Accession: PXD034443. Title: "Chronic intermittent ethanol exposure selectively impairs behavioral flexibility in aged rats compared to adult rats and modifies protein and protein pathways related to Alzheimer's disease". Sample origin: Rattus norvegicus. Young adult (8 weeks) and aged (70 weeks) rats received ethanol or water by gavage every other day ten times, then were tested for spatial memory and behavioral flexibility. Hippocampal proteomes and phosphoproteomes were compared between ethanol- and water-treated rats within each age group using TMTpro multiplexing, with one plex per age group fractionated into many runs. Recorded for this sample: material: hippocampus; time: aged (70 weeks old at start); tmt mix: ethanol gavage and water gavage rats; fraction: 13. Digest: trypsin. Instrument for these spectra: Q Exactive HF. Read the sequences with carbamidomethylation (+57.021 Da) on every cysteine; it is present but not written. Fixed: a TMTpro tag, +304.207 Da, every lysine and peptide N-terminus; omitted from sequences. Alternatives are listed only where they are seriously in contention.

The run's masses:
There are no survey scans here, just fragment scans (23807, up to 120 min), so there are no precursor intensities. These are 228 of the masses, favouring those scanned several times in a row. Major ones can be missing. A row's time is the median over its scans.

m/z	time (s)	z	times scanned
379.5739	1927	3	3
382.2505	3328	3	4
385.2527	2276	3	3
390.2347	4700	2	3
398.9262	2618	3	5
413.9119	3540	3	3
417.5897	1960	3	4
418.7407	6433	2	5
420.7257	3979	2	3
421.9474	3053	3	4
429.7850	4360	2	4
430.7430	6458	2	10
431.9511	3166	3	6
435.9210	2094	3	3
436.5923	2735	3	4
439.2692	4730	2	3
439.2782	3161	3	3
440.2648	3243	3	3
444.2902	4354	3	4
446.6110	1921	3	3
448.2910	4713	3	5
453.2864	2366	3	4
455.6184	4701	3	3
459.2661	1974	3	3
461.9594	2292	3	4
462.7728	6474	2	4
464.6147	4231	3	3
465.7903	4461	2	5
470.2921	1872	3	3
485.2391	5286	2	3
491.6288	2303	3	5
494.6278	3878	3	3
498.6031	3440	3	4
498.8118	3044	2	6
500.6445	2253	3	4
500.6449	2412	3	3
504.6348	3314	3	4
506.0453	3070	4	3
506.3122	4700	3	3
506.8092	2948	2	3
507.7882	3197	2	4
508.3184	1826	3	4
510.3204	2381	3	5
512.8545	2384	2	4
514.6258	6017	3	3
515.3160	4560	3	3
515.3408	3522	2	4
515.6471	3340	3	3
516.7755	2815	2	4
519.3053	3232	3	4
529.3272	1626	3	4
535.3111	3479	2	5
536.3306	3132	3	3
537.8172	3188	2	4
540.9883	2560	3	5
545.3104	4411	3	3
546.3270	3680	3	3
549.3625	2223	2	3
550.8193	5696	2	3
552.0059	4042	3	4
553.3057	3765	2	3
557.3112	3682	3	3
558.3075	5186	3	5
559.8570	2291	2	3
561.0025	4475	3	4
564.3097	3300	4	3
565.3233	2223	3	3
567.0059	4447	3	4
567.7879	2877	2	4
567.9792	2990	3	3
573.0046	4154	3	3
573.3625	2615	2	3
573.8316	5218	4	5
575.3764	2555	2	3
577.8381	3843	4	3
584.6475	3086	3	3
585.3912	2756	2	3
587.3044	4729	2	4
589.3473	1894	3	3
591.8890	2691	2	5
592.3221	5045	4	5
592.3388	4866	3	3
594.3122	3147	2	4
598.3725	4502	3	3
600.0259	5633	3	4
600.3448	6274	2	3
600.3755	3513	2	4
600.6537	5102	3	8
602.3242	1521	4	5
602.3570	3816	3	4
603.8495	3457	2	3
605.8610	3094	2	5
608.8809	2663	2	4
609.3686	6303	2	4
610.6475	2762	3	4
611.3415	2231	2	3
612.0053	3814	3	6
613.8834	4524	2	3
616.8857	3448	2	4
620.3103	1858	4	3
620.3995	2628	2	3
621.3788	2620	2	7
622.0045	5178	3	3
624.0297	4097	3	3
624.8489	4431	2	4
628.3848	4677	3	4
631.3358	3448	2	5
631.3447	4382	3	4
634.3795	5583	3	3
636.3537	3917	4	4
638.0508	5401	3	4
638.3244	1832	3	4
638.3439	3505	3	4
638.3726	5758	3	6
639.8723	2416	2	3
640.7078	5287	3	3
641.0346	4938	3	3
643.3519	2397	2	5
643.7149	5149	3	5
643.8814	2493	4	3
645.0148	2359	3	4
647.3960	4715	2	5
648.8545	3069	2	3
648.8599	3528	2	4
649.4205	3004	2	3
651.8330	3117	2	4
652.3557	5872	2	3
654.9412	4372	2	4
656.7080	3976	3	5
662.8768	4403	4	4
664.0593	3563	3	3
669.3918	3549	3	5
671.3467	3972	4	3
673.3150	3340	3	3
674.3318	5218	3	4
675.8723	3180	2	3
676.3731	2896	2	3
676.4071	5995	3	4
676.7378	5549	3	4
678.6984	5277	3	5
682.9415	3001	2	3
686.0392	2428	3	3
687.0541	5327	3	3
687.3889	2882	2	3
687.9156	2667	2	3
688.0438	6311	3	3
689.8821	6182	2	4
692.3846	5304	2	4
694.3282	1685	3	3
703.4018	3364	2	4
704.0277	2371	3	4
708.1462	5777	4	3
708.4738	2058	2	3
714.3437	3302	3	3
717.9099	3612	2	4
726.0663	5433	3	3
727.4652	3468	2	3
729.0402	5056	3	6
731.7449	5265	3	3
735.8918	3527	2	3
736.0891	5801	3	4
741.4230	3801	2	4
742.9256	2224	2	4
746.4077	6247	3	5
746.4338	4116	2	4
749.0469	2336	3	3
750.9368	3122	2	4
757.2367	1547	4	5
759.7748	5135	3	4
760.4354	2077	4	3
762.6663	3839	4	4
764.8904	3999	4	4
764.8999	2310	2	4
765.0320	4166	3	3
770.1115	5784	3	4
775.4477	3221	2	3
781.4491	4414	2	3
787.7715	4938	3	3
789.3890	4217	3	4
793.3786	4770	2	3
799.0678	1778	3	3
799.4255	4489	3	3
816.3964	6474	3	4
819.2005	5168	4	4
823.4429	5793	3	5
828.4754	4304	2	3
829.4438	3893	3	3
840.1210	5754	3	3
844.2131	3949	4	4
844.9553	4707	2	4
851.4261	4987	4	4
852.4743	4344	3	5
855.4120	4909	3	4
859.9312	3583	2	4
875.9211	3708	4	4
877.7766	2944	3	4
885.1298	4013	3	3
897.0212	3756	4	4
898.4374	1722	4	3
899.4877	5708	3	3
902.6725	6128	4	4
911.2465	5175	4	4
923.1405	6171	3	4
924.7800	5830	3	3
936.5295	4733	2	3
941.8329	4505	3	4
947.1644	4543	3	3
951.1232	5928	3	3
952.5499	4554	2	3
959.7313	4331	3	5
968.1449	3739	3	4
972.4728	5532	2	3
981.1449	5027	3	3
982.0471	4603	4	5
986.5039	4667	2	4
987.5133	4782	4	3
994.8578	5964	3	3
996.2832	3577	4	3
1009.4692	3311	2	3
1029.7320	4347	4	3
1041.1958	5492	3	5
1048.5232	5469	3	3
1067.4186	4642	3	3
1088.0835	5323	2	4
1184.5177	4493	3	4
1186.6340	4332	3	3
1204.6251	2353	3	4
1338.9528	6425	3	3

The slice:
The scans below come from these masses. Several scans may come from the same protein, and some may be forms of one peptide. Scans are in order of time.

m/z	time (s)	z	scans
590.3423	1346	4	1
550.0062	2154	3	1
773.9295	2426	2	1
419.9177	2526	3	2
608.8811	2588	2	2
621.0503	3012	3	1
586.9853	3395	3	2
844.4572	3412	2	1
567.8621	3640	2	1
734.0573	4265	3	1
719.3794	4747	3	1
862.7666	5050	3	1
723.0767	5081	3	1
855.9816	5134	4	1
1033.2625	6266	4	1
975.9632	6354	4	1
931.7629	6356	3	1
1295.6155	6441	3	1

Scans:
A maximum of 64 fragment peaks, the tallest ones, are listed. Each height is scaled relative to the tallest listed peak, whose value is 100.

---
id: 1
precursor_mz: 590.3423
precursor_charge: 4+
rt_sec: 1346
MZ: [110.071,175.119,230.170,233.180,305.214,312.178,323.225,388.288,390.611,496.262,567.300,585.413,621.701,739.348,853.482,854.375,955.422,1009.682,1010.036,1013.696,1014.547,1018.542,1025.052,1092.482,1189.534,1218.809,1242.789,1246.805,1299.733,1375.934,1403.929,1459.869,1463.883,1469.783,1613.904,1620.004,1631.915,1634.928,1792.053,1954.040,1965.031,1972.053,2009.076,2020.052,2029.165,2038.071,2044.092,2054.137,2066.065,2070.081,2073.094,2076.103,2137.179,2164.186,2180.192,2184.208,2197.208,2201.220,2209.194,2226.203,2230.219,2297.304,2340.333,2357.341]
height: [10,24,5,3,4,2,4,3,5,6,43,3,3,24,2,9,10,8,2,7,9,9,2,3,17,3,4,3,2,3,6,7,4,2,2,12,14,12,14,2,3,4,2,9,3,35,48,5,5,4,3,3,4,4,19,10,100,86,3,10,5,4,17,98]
Fragment ions: 175.119 y(1) +R; 312.178 y(2) +H; 496.262 y(4) +PS; 567.300 y(5) +A; 739.348 y(7) +GD; 854.375 y(8) +N[+0.9840]; 955.422 y(9) +T; 1092.482 y(10) +H; 1189.534 y(11) +P; 585.413 b(2)++ +KK; 390.611 b(2)+++; 1403.929 b(4) +PH; 1620.004 b(6) +TN[+0.9840]; 1792.053 b(8) +GD; 621.701 b(9)+++ +A; 2029.165 b(11)-H2O; 1375.934 a(4); 110.071 H immonium; 305.214 cleaved tag
Interpretation: KKPHTN[+0.9840]GDAPSHR
Match confidence: secure, 99%
From: TBC1 domain family, member 15 (Tbc1d15, F7EZ89)

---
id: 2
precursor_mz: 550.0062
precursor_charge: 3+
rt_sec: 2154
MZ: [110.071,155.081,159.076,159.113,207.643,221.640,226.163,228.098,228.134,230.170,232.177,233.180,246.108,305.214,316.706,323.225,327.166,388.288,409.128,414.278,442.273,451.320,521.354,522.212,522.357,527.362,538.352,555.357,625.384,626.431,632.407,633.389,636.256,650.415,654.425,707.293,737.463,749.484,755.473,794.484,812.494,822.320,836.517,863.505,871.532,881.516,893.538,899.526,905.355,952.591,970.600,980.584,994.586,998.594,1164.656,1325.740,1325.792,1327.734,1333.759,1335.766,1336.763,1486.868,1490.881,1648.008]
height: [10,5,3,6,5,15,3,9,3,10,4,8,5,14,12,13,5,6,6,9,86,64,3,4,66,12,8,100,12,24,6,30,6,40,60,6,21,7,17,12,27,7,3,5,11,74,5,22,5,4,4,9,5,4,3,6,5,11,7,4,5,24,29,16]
Fragment ions: 451.320 y(1) +K; 226.163 y(1)++; 522.357 y(2) +A; 650.415 y(3) +Q; 749.484 y(4) +V; 836.517 y(5) +S; 893.538 y(6) +G; 994.586 y(7) +T; 442.273 b(1) +H; 221.640 b(1)++; 555.357 b(2) +L; 654.425 b(3) +V; 755.473 b(4) +T; 812.494 b(5) +G; 899.526 b(6) +S; 998.594 b(7) +V; 632.407 y(3)-H2O; 633.389 y(3)-NH3; 737.463 b(4)-H2O; 794.484 b(5)-H2O; 881.516 b(6)-H2O; 980.584 b(7)-H2O; 414.278 a(1); 527.362 a(2); 626.431 a(3); 871.532 a(6); 970.600 a(7); 1648.008 p; 159.076 int TG; 228.098 int TGS-H2O; 228.134 int VQ; 246.108 int TGS; 110.071 H immonium; 305.214 cleaved tag
Interpretation: HLVTGSVQAK
Match confidence: secure, 99%
From: Valosin containing protein lysine methyltransferase (Vcpkmt, A0A8I5ZQ50)

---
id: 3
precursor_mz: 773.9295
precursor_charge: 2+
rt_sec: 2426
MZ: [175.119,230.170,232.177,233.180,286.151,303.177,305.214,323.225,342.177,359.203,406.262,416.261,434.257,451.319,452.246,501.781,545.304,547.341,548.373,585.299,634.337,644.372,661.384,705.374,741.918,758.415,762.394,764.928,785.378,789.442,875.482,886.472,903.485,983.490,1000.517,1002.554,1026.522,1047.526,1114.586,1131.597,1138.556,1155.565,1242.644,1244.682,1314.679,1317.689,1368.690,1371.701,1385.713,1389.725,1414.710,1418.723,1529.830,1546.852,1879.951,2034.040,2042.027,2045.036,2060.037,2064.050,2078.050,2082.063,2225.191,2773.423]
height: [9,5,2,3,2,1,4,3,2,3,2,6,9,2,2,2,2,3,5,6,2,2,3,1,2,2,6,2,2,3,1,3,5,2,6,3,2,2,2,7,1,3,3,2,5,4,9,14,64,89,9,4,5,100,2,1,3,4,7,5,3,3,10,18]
Fragment ions: 175.119 y(1) +R; 303.177 y(2) +Q; 416.261 y(3) +I; 545.304 y(4) +E; 644.372 y(5) +V; 758.415 y(6) +N; 886.472 y(7) +Q; 1000.517 y(8) +N; 434.257 b(1) +E; 547.341 b(2) +I; 661.384 b(3) +N; 789.442 b(4) +Q; 903.485 b(5) +N; 1002.554 b(6) +V; 1131.597 b(7) +E; 1244.682 b(8) +I; 286.151 y(2)-NH3; 983.490 y(8)-NH3; 406.262 a(1); 764.928 p-H2O++; 1546.852 p; 305.214 cleaved tag
Interpretation: EINQNVEIQR
Match confidence: secure, 99%
From: Bicaudal D homolog 2 (Drosophila), isoform CRA_a (Bicd2, Q712J3)

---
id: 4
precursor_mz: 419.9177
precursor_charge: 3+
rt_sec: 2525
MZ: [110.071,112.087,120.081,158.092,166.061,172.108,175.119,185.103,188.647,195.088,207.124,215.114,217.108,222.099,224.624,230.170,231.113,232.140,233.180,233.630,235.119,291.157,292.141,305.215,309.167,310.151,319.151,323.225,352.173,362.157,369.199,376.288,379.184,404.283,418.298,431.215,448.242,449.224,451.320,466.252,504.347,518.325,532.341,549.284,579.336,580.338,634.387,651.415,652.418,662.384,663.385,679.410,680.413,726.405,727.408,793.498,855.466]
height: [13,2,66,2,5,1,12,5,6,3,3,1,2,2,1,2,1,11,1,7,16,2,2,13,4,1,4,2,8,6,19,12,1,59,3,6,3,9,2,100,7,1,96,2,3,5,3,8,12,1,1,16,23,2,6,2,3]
Fragment ions: 175.119 y(1) +R; 232.140 y(2) +G; 369.199 y(3) +H; 185.103 y(3)++; 466.252 y(4) +P; 233.630 y(4)++; 579.336 y(5) +L; 726.405 y(6) +F; 404.283 b(1) +V; 532.341 b(2) +Q; 679.410 b(3) +F; 158.092 y(1)-NH3; 215.114 y(2)-NH3; 352.173 y(3)-NH3; 448.242 y(4)-H2O; 449.224 y(4)-NH3; 662.384 b(3)-NH3; 376.288 a(1); 504.347 a(2); 651.415 a(3); 195.088 int HG; 207.124 int PH-CO; 235.119 int PH; 292.141 int PHG; 110.071 H immonium; 112.087 R-NH3 immonium; 120.081 F immonium; 305.215 cleaved tag
Interpretation: VQFLPHGR
Match confidence: secure, 99%
From: Myeloid-associated differentiation marker (Myadm, Q6VBQ5)

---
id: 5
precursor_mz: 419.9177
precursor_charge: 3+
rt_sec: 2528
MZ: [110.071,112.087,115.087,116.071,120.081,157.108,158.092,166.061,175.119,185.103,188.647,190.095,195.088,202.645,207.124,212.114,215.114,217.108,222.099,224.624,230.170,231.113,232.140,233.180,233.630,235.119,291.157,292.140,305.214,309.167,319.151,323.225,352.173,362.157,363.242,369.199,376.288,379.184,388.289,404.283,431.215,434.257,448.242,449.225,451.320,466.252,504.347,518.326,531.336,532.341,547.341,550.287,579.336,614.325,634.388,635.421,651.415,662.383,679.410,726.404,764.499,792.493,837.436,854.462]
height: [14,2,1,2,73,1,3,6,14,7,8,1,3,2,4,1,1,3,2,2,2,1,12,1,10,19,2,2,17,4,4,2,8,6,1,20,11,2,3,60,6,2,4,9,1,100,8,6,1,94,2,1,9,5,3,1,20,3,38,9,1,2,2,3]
Same precursor as scan 4 and at about the same time. The peaks in common include that scan's y(1), y(2), y(3), y(3)++, y(4), y(4)++, y(5) and y(6).
Fragment ions: 175.119 y(1) +R; 232.140 y(2) +G; 369.199 y(3) +H; 185.103 y(3)++; 466.252 y(4) +P; 233.630 y(4)++; 579.336 y(5) +L; 726.404 y(6) +F; 854.462 y(7) +Q; 404.283 b(1) +V; 532.341 b(2) +Q; 679.410 b(3) +F; 792.493 b(4) +L; 157.108 y(1)-H2O; 158.092 y(1)-NH3; 215.114 y(2)-NH3; 352.173 y(3)-NH3; 448.242 y(4)-H2O; 449.225 y(4)-NH3; 837.436 y(7)-NH3; 662.383 b(3)-NH3; 376.288 a(1); 504.347 a(2); 651.415 a(3); 764.499 a(4); 195.088 int HG; 207.124 int PH-CO; 235.119 int PH; 292.140 int PHG; 110.071 H immonium; 112.087 R-NH3 immonium; 120.081 F immonium; 305.214 cleaved tag
Interpretation: VQFLPHGR
Match confidence: secure, 99%
From: Myeloid-associated differentiation marker (Myadm, Q6VBQ5)

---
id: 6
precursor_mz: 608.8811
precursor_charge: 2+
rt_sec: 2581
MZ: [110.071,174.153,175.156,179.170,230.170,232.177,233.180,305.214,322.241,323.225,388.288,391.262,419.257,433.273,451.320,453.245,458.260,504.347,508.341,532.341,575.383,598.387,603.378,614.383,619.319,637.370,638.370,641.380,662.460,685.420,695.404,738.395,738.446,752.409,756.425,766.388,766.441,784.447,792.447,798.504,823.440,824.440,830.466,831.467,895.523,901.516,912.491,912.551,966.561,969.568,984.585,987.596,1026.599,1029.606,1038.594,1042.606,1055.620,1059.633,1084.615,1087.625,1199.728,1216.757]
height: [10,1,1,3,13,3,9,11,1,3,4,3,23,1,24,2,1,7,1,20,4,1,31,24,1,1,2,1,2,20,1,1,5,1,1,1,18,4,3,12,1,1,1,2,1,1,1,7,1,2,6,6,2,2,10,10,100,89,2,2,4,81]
Fragment ions: nothing assigned
Interpretation: unassigned

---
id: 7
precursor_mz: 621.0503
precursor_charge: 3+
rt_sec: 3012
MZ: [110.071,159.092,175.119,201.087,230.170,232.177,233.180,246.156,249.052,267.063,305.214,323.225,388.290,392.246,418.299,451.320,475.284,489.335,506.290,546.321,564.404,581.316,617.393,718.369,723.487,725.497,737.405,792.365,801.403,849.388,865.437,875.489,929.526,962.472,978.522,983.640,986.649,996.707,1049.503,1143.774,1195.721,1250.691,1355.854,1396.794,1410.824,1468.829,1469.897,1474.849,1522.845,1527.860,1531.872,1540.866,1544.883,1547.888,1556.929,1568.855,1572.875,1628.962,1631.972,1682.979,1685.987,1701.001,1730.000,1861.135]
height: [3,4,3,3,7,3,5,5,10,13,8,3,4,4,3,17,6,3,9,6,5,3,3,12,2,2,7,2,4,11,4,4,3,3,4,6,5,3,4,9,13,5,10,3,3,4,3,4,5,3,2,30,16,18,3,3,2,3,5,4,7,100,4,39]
Fragment ions: 451.320 y(1) +K; 996.707 y(3) +LK; 1143.774 y(4) +F; 1355.854 y(6) +PD; 1469.897 y(7) +N; 392.246 b(1) +S; 506.290 b(2) +N; 718.369 b(4) +PD; 865.437 b(5) +F; 978.522 b(6) +L; 1410.824 b(7) +K; 1861.135 p; 305.214 cleaved tag
Interpretation: SNPDFLKK
Match confidence: secure, 99%
From: Myosin phosphatase Rho interacting protein (Mprip, A0A0G2JUR5)

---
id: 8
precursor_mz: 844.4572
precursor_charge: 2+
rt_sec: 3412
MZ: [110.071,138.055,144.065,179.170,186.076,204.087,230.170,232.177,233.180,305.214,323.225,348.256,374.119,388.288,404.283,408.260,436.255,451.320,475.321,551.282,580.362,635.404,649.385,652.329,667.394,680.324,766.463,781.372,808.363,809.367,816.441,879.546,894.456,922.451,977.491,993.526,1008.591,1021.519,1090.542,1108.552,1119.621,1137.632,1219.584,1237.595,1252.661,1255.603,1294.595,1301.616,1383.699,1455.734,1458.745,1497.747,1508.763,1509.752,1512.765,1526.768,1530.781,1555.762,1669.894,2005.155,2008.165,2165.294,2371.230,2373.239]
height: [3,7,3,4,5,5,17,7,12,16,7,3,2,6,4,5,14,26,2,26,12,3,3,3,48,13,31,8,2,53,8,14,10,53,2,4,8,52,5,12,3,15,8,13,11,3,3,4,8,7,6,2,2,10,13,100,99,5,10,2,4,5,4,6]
Fragment ions: 451.320 y(1) +K; 580.362 y(2) +E; 667.394 y(3) +S; 766.463 y(4) +V; 879.546 y(5) +I; 1008.591 y(6) +E; 1137.632 y(7) +E; 1252.661 y(8) +D; 436.255 b(1) +M; 551.282 b(2) +D; 680.324 b(3) +E; 809.367 b(4) +E; 922.451 b(5) +I; 1021.519 b(6) +V; 1108.552 b(7) +S; 1237.595 b(8) +E; 649.385 y(3)-H2O; 1119.621 y(7)-H2O; 1090.542 b(7)-H2O; 1219.584 b(8)-H2O; 408.260 a(1); 652.329 a(3); 781.372 a(4); 894.456 a(5); 993.526 a(6); 374.119 int DEE; 305.214 cleaved tag
Interpretation: MDEEIVSEK
Match confidence: secure, 99%
From: Sodium/hydrogen exchanger 6 (Slc9a6, D3ZJ86)

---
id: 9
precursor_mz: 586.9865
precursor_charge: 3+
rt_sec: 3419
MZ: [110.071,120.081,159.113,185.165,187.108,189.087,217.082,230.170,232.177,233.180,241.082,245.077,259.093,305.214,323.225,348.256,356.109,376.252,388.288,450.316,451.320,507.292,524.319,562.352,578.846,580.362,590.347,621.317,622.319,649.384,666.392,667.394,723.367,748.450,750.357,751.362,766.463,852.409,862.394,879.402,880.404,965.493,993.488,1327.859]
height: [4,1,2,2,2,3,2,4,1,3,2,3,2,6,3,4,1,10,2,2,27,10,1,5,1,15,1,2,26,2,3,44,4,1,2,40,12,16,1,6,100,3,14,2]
Relative to scan 8, this peptide measures about 71.04 Da heavier. Recurring here: scan 8's y(1), y(2), y(3) and y(4). Shifted by that mass: that scan's b(1) to 507.292 (b(2) here), b(2) to 622.319 (b(3) here), b(3) to 751.362 (b(4) here), b(4) to 880.404 (b(5) here), b(5) to 993.488 (b(6) here).
Fragment ions: 451.320 y(1) +K; 580.362 y(2) +E; 667.394 y(3) +S; 766.463 y(4) +V; 376.252 b(1) +A; 507.292 b(2) +M; 622.319 b(3) +D; 751.362 b(4) +E; 880.404 b(5) +E; 993.488 b(6) +I; 562.352 y(2)-H2O; 649.384 y(3)-H2O; 748.450 y(4)-H2O; 862.394 b(5)-H2O; 348.256 a(1); 723.367 a(4); 852.409 a(5); 965.493 a(6); 159.113 int VS-CO; 187.108 int VS; 189.087 int SE-CO; 217.082 int SE; 241.082 int EE-H2O; 245.077 int DE; 259.093 int EE; 305.214 cleaved tag
Interpretation: AMDEEIVSEK
Match confidence: secure, 99%
From: Sodium/hydrogen exchanger 6 (Slc9a6, D3ZJ86)

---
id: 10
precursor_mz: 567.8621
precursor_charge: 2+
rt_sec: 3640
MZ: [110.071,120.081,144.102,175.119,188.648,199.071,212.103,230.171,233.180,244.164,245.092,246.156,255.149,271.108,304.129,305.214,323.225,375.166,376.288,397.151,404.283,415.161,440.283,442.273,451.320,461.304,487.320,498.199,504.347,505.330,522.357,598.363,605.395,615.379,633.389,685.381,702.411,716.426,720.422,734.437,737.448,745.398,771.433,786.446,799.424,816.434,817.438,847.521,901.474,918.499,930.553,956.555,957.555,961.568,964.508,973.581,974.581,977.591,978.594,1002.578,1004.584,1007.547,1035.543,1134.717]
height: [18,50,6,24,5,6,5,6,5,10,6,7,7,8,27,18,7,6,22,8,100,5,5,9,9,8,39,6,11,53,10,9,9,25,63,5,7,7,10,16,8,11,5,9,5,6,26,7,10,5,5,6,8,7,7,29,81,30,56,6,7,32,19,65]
Fragment ions: 175.119 y(1) +R; 633.389 b(3) +TLN; 734.437 b(4) +T; 847.521 b(5) +L; 598.363 y(5)-H2O; 615.379 b(3)-H2O; 716.426 b(4)-H2O; 605.395 a(3); 1134.717 p; 305.214 cleaved tag
Interpretation: TLNTLLR
Match confidence: outside chance, 25%
Close rivals: GLASTLLR, outside chance, 20%
From: BICD cargo adaptor 1 (Bicd1, A0A8I5ZKI9), if the peptide is right

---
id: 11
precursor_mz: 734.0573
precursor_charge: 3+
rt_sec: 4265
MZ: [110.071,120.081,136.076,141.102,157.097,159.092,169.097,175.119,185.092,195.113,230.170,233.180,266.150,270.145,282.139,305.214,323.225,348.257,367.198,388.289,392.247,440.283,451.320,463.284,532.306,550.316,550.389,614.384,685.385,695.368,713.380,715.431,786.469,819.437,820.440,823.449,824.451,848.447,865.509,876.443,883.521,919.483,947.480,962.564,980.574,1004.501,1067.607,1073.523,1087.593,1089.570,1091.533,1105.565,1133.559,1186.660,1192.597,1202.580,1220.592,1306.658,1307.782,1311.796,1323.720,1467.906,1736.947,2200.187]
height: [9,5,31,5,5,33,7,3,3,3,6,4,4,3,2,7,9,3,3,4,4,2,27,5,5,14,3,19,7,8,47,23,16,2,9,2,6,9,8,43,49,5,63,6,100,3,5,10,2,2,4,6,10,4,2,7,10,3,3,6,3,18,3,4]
Fragment ions: 451.320 y(1) +K; 614.384 y(2) +Y; 715.431 y(3) +T; 786.469 y(4) +A; 883.521 y(5) +P; 980.574 y(6) +P; 1067.607 y(7) +S; 392.247 b(1) +S; 463.284 b(2) +A; 550.316 b(3) +S; 713.380 b(4) +Y; 876.443 b(5) +Y; 947.480 b(6) +A; 1133.559 b(7) +W; 1220.592 b(8) +S; 865.509 y(5)-H2O; 962.564 y(6)-H2O; 532.306 b(3)-H2O; 695.368 b(4)-H2O; 1202.580 b(8)-H2O; 685.385 a(4); 848.447 a(5); 919.483 a(6); 1105.565 a(7); 1192.597 a(8); 141.102 int PA-CO; 157.097 int SP-CO; 169.097 int PA; 185.092 int SP; 195.113 int PP; 266.150 int PPA; 270.145 int PAT; 367.198 int PPAT; 136.076 Y immonium; 159.092 W immonium; 305.214 cleaved tag
Interpretation: SASYYAWSPPATYK
Match confidence: secure, 99%
From: Immunoglobulin-like domain containing receptor 2 (Ildr2, D3ZGJ1)

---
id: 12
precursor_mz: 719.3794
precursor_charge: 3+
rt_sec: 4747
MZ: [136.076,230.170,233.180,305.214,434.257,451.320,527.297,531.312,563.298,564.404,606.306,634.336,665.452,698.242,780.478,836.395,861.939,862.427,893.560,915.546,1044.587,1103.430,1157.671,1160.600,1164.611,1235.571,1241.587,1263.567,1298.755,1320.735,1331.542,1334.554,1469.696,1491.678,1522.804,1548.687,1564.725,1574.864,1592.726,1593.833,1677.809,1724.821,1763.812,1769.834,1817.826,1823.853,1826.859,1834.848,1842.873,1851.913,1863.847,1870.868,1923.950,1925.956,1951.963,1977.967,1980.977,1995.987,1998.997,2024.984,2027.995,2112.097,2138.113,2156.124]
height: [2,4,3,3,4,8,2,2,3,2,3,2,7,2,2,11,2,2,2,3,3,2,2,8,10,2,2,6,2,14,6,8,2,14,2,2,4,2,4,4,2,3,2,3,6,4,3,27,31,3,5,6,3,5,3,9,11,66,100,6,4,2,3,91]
Fragment ions: 451.320 y(1) +K; 564.404 y(2) +I; 665.452 y(3) +T; 780.478 y(4) +D; 893.560 y(5) +L; 1044.587 y(6) +E[+21.9819]; 1157.671 y(7) +L; 1320.735 y(8) +Y; 1522.804 y(10) +SD; 1593.833 y(11) +A; 861.939 y(12)++ +E; 434.257 b(1) +E; 563.298 b(2) +E; 634.336 b(3) +A; 836.395 b(5) +SD; 1263.567 b(8) +YLE[+21.9819]; 1491.678 b(10) +LD; 1592.726 b(11) +T; 1235.571 a(8); 1564.725 a(11); 2156.124 p; 136.076 Y immonium; 305.214 cleaved tag
Interpretation: EEASDYLELDTIK with a sodium ion in place of a proton (+21.982 Da) (unlocalised)
Match confidence: probable, 90%
From: Endoplasmin (Hsp90b1, Q66HD0)

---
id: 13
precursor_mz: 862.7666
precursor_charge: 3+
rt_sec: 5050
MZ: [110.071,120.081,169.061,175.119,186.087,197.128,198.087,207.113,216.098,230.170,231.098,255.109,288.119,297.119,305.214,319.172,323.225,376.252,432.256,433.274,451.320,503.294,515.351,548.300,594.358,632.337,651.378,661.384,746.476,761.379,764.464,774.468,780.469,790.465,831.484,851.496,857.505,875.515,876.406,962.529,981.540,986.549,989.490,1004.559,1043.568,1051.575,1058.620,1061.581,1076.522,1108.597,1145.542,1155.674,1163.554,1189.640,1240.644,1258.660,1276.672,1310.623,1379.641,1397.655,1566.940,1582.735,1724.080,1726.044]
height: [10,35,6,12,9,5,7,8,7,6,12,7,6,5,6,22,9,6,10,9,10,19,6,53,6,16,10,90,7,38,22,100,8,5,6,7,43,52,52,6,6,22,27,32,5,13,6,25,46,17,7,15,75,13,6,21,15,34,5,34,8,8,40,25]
Fragment ions: 175.119 y(1) +R; 319.172 y(3) +GS; 432.256 y(4) +L; 503.294 y(5) +A; 632.337 y(6) +E; 761.379 y(7) +E; 876.406 y(8) +D; 989.490 y(9) +L; 1076.522 y(10) +S; 1163.554 y(11) +S; 1310.623 y(12) +F; 1397.655 y(13) +S; 1582.735 y(15) +GQ; 433.274 b(1) +Q; 548.300 b(2) +D; 661.384 b(3) +L; 774.468 b(4) +L; 875.515 b(5) +T; 1004.559 b(6) +E; 1061.581 b(7) +G; 1189.640 b(8) +Q; 1276.672 b(9) +S; 1145.542 y(11)-H2O; 1379.641 y(13)-H2O; 857.505 b(5)-H2O; 986.549 b(6)-H2O; 1043.568 b(7)-H2O; 1258.660 b(9)-H2O; 746.476 a(4); 186.087 int GQ; 198.087 int QS-H2O; 216.098 int QS; 231.098 int TE; 288.119 int TEG; 120.081 F immonium; 305.214 cleaved tag
Interpretation: QDLLTEGQSFSSLDEEALGSR
Match confidence: secure, 99%
From: Phosphatidylinositol 4-phosphate 5-kinase type-1 beta (Pip5k1b, Q5CZZ9)

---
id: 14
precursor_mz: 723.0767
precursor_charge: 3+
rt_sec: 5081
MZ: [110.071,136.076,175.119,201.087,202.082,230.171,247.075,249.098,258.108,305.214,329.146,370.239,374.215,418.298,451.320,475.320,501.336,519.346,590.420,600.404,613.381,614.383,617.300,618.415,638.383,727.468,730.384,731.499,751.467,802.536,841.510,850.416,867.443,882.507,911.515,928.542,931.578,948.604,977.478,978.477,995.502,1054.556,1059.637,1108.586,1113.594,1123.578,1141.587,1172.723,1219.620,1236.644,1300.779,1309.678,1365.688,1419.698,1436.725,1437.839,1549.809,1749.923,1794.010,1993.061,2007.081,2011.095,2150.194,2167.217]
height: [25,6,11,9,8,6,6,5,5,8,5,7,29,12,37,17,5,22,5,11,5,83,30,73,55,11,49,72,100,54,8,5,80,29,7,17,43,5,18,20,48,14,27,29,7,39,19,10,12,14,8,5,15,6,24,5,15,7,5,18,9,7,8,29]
Fragment ions: 175.119 y(1) +R; 374.215 y(3) +QA; 617.300 y(5) +QD; 730.384 y(6) +L; 867.443 y(7) +H; 995.502 y(8) +Q; 1108.586 y(9) +I; 1236.644 y(10) +Q; 1365.688 y(11) +E; 1436.725 y(12) +A; 1549.809 y(13) +I; 1749.923 y(15) +TV; 418.298 b(1) +L; 519.346 b(2) +T; 618.415 b(3) +V; 731.499 b(4) +I; 802.536 b(5) +A; 931.578 b(6) +E; 1059.637 b(7) +Q; 1172.723 b(8) +I; 1300.779 b(9) +Q; 1437.839 b(10) +H; 1794.010 b(13) +LQD; 850.416 y(7)-NH3; 978.477 y(8)-NH3; 1219.620 y(10)-NH3; 1419.698 y(12)-NH3; 501.336 b(2)-H2O; 600.404 b(3)-H2O; 590.420 a(3); 2167.217 p; 201.087 int AE; 258.108 int EQ; 329.146 int AEQ; 110.071 H immonium; 305.214 cleaved tag
Interpretation: LTVIAEQIQHLQDQAR
Match confidence: secure, 99%
From: Similar to human chromosome 1 open reading frame 50 (C5h1orf50, D4A7G9)

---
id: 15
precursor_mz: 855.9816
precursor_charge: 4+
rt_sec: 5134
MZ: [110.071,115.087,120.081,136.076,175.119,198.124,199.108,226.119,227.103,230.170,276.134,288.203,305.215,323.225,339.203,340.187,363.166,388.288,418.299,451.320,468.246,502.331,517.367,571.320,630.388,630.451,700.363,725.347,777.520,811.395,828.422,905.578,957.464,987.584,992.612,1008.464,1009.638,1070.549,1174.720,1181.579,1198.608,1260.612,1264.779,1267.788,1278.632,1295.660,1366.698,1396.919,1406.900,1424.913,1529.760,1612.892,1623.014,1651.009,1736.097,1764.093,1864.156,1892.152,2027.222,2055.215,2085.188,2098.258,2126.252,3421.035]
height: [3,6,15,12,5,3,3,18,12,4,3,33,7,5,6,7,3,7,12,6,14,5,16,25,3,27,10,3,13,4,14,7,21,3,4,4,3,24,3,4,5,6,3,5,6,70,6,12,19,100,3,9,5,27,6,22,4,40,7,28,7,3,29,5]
Fragment ions: 175.119 y(1) +R; 288.203 y(2) +L; 571.320 y(5) +PAD; 700.363 y(6) +E; 828.422 y(7) +Q; 957.464 y(8) +E; 1070.549 y(9) +L; 1198.608 y(10) +Q; 1295.660 y(11) +P; 1366.698 y(12) +A; 1529.760 y(13) +Y; 418.299 b(1) +I; 517.367 b(2) +V; 630.451 b(3) +I; 777.520 b(4) +F; 905.578 b(5) +Q; 992.612 b(6) +S; 1424.913 b(7) +K; 1651.009 b(9) +PE; 1764.093 b(10) +I; 1892.152 b(11) +Q; 2055.215 b(12) +Y; 2126.252 b(13) +A; 811.395 y(7)-NH3; 1181.579 y(10)-NH3; 1278.632 y(11)-NH3; 1406.900 b(7)-H2O; 1396.919 a(7); 1623.014 a(9); 1736.097 a(10); 1864.156 a(11); 2027.222 a(12); 2098.258 a(13); 198.124 int PQ-CO; 199.108 int PE-CO; 226.119 int PQ; 227.103 int PE; 276.134 int FQ; 339.203 int PQL; 340.187 int PEI; 363.166 int FQS; 468.246 int PEIQ; 725.347 int PQLEQE; 120.081 F immonium; 136.076 Y immonium; 305.215 cleaved tag
Interpretation: IVIFQSKPEIQYAPQLEQEPADLR
Match confidence: secure, 99%
From: Transmembrane protein 59 (Tmem59, D3ZTP3)

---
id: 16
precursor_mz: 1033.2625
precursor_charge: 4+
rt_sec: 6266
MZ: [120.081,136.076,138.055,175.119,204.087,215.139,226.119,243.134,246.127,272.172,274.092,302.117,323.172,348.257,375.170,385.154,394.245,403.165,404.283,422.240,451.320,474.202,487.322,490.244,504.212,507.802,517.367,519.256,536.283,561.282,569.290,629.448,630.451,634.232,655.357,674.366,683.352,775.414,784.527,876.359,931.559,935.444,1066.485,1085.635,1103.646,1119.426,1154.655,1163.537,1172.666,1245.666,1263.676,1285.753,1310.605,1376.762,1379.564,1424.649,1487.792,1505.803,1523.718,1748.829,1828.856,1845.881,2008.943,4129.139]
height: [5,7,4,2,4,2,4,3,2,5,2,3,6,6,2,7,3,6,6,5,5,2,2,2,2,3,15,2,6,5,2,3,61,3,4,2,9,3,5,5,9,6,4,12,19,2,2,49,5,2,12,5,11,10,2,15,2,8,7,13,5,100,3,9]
Fragment ions: 175.119 y(1) +R; 272.172 y(2) +P; 490.244 y(4) +SM; 561.282 y(5) +A; 674.366 y(6) +I; 775.414 y(7) +T; 935.444 y(8) +C; 1066.485 y(9) +M; 1163.537 y(10) +P; 1310.605 y(11) +F; 1424.649 y(12) +N; 1523.718 y(13) +V; 1748.829 y(15) +PQ; 1845.881 y(16) +P; 2008.943 y(17) +Y; 404.283 b(1) +V; 517.367 b(2) +I; 630.451 b(3) +L; 784.527 b(5) +PG; 931.559 b(6) +M[+15.9949]; 1103.646 b(8) +TA; 1263.676 b(9) +C; 1376.762 b(10) +I; 1505.803 b(11) +E; 1828.856 y(16)-NH3; 1085.635 b(8)-H2O; 1245.666 b(9)-H2O; 1487.792 b(11)-H2O; 215.139 int TL; 226.119 int PQ; 243.134 int IE; 302.117 int PGM[+15.9949]; 323.172 int PPQ; 375.170 int CTL; 385.154 int CIE-H2O; 403.165 int CIE; 422.240 int PPQV; 474.202 int ACIE; 504.212 int IECT; 536.283 int PPQVN; 634.232 int PGM[+15.9949]TAC; 683.352 int PPQVNF; 120.081 F immonium; 136.076 Y immonium
Interpretation: VILPGM[+15.9949]TACIECTLELYPPQVNFPMCTIASMPR
Match confidence: secure, 99%
From: NEDD8-activating enzyme E1 catalytic subunit (Uba3, Q99MI7)

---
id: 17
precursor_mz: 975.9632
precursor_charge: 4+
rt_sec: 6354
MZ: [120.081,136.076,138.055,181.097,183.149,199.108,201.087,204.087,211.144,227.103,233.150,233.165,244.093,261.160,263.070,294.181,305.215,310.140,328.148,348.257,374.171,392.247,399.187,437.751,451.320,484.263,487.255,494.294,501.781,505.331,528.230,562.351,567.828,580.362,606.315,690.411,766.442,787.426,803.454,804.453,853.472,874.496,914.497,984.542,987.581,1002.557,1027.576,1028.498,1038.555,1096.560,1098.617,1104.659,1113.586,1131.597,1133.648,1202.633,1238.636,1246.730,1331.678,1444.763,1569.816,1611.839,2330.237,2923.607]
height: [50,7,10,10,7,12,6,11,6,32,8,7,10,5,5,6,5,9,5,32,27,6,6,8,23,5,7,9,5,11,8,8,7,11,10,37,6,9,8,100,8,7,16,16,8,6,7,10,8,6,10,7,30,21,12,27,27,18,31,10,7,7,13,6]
Fragment ions: 233.150 y(2) +LT; 606.315 y(5) +PEF; 392.247 b(1) +S; 505.331 b(2) +L; 562.351 b(3) +G; 690.411 b(4) +Q; 804.453 b(5) +N; 1002.557 b(7) +PT; 1131.597 b(8) +E; 1202.633 b(9) +A; 1331.678 b(10) +E; 1444.763 b(11) +L; 787.426 b(5)-NH3; 984.542 b(7)-H2O; 1113.586 b(8)-H2O; 181.097 int PT-H2O; 199.108 int PT; 201.087 int EA; 227.103 int PE; 233.165 int FL-CO; 244.093 int QD; 261.160 int FL; 263.070 int DM[+15.9949]; 310.140 int PTE-H2O; 328.148 int PTE; 374.171 int FPE; 399.187 int PTEA; 487.255 int PEFL; 528.230 int PTEAE; 120.081 F immonium; 305.215 cleaved tag
Interpretation: SLGQNPTEAELQDM[+15.9949]INEVDADGNGTIDFPEFLT
Match confidence: probable, 90%
From: Calmodulin-1 (Calm1, P0DP29)

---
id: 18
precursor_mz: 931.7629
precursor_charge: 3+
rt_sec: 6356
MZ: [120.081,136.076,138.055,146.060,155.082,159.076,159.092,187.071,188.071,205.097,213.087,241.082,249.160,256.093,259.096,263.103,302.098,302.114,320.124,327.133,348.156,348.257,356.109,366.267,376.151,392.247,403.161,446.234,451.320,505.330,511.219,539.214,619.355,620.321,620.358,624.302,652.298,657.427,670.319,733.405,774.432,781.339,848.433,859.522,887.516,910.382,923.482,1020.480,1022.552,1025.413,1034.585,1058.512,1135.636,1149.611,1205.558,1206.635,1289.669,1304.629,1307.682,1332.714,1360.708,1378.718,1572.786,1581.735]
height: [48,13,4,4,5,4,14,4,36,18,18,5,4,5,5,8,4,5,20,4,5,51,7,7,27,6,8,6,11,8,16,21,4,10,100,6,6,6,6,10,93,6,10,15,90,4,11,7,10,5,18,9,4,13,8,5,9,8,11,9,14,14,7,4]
Fragment ions: 205.097 y(1) +W; 320.124 y(2) +D; 392.247 b(1) +S; 505.330 b(2) +L; 620.358 b(3) +D; 774.432 b(5) +PG; 887.516 b(6) +L; 1034.585 b(7) +F; 1149.611 b(8) +D; 1206.635 b(9) +G; 1307.682 b(10) +T; 1378.718 b(11) +A; 302.114 y(2)-H2O; 1289.669 b(10)-H2O; 1360.708 b(11)-H2O; 1572.786 b(13)-H2O; 859.522 a(6); 155.082 int PG; 159.076 int GT; 187.071 int DA; 213.087 int DP; 263.103 int FD; 302.098 int DAD; 327.133 int YY; 376.151 int PDY; 539.214 int PDYY; 652.298 int PDYYI; 781.339 int PDYYIE; 120.081 F immonium; 136.076 Y immonium; 159.092 W immonium
Interpretation: SLDPGLFDGTAPDYYIEEDADW
Match confidence: secure, 99%
From: Isoform 2 of Kazrin (Kazn, Q5FWS6-2)

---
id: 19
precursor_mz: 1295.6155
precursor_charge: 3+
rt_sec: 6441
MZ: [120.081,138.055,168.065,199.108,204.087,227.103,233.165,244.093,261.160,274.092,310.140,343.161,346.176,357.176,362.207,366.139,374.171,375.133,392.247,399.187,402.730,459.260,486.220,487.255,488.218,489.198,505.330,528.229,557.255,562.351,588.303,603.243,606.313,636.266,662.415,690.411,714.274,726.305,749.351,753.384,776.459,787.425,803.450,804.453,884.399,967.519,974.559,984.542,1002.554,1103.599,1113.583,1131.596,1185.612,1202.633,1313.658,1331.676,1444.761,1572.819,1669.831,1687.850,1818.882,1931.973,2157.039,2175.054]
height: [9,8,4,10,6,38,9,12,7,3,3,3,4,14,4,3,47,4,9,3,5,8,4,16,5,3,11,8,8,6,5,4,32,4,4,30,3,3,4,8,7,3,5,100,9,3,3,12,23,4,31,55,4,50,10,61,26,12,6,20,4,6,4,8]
Compared with scan 17, this peptide measures about 16.00 Da lighter. The peaks in common include scan 17's b(4), b(5), b(7), b(8), b(9), b(10), b(11) and y(5).
Fragment ions: 606.313 y(5); 753.384 y(6) +F; 392.247 b(1) +S; 505.330 b(2) +L; 562.351 b(3) +G; 690.411 b(4) +Q; 804.453 b(5) +N; 1002.554 b(7) +PT; 1131.596 b(8) +E; 1202.633 b(9) +A; 1331.676 b(10) +E; 1444.761 b(11) +L; 1572.819 b(12) +Q; 1687.850 b(13) +D; 1818.882 b(14) +M; 1931.973 b(15) +I; 2175.054 b(17) +NE; 362.207 y(3)-H2O; 588.303 y(5)-H2O; 787.425 b(5)-NH3; 984.542 b(7)-H2O; 1113.583 b(8)-H2O; 1185.612 b(9)-NH3; 1313.658 b(10)-H2O; 1669.831 b(13)-H2O; 2157.039 b(17)-H2O; 662.415 a(4); 776.459 a(5); 974.559 a(7); 1103.599 a(8); 199.108 int PT; 227.103 int PE; 233.165 int FL-CO; 244.093 int QD; 261.160 int FL; 343.161 int NEV; 357.176 int LQD; 374.171 int FPE; 375.133 int QDM; 399.187 int PTEA; 486.220 int ELQD; 487.255 int PEFL; 488.218 int LQDM; 489.198 int DFPE; 528.229 int PTEAE; 120.081 F immonium
Interpretation: SLGQNPTEAELQDMINEVDADGNGTIDFPEFLT
Match confidence: secure, 99%
From: Calmodulin-1 (Calm1, P0DP29)

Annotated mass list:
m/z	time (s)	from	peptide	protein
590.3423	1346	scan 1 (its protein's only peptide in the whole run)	KKPHTN[+0.9840]GDAPSHR	Tbc1d15 (rests on one peptide)
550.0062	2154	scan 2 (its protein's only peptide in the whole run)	HLVTGSVQAK	Vcpkmt (rests on one peptide)
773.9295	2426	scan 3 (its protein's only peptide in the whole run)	EINQNVEIQR	Bicd2 (rests on one peptide)
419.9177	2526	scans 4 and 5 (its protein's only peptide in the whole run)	VQFLPHGR	Myadm (rests on one peptide)
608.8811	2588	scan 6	unknown	-
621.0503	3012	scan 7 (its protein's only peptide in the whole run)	SNPDFLKK	Mprip (rests on one peptide)
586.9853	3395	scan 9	AMDEEIVSEK	Slc9a6
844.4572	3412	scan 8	MDEEIVSEK	Slc9a6
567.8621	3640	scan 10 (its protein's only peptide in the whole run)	TLNTLLR (only a guess)	Bicd1, if the peptide is right (rests on one peptide)
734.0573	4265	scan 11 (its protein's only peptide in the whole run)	SASYYAWSPPATYK	Ildr2 (rests on one peptide)
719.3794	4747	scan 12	EEASDYLELDTIK plus a sodium ion in place of a proton (+21.982 Da), site not determined	Hsp90b1
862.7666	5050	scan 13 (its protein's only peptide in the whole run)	QDLLTEGQSFSSLDEEALGSR	Pip5k1b (rests on one peptide)
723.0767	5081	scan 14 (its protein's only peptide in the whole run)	LTVIAEQIQHLQDQAR	C5h1orf50 (rests on one peptide)
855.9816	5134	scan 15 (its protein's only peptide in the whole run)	IVIFQSKPEIQYAPQLEQEPADLR	Tmem59 (rests on one peptide)
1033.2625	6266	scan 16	VILPGM[+15.9949]TACIECTLELYPPQVNFPMCTIASMPR	Uba3
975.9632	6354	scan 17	SLGQNPTEAELQDM[+15.9949]INEVDADGNGTIDFPEFLT	Calm1
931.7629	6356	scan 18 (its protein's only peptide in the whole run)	SLDPGLFDGTAPDYYIEEDADW	Kazn (rests on one peptide)
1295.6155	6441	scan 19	SLGQNPTEAELQDMINEVDADGNGTIDFPEFLT	Calm1

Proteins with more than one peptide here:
- Scans 8 and 9: 2 peptides of Sodium/hydrogen exchanger 6 (Slc9a6, D3ZJ86). These scans cover residues 72-81 of its 721 residues.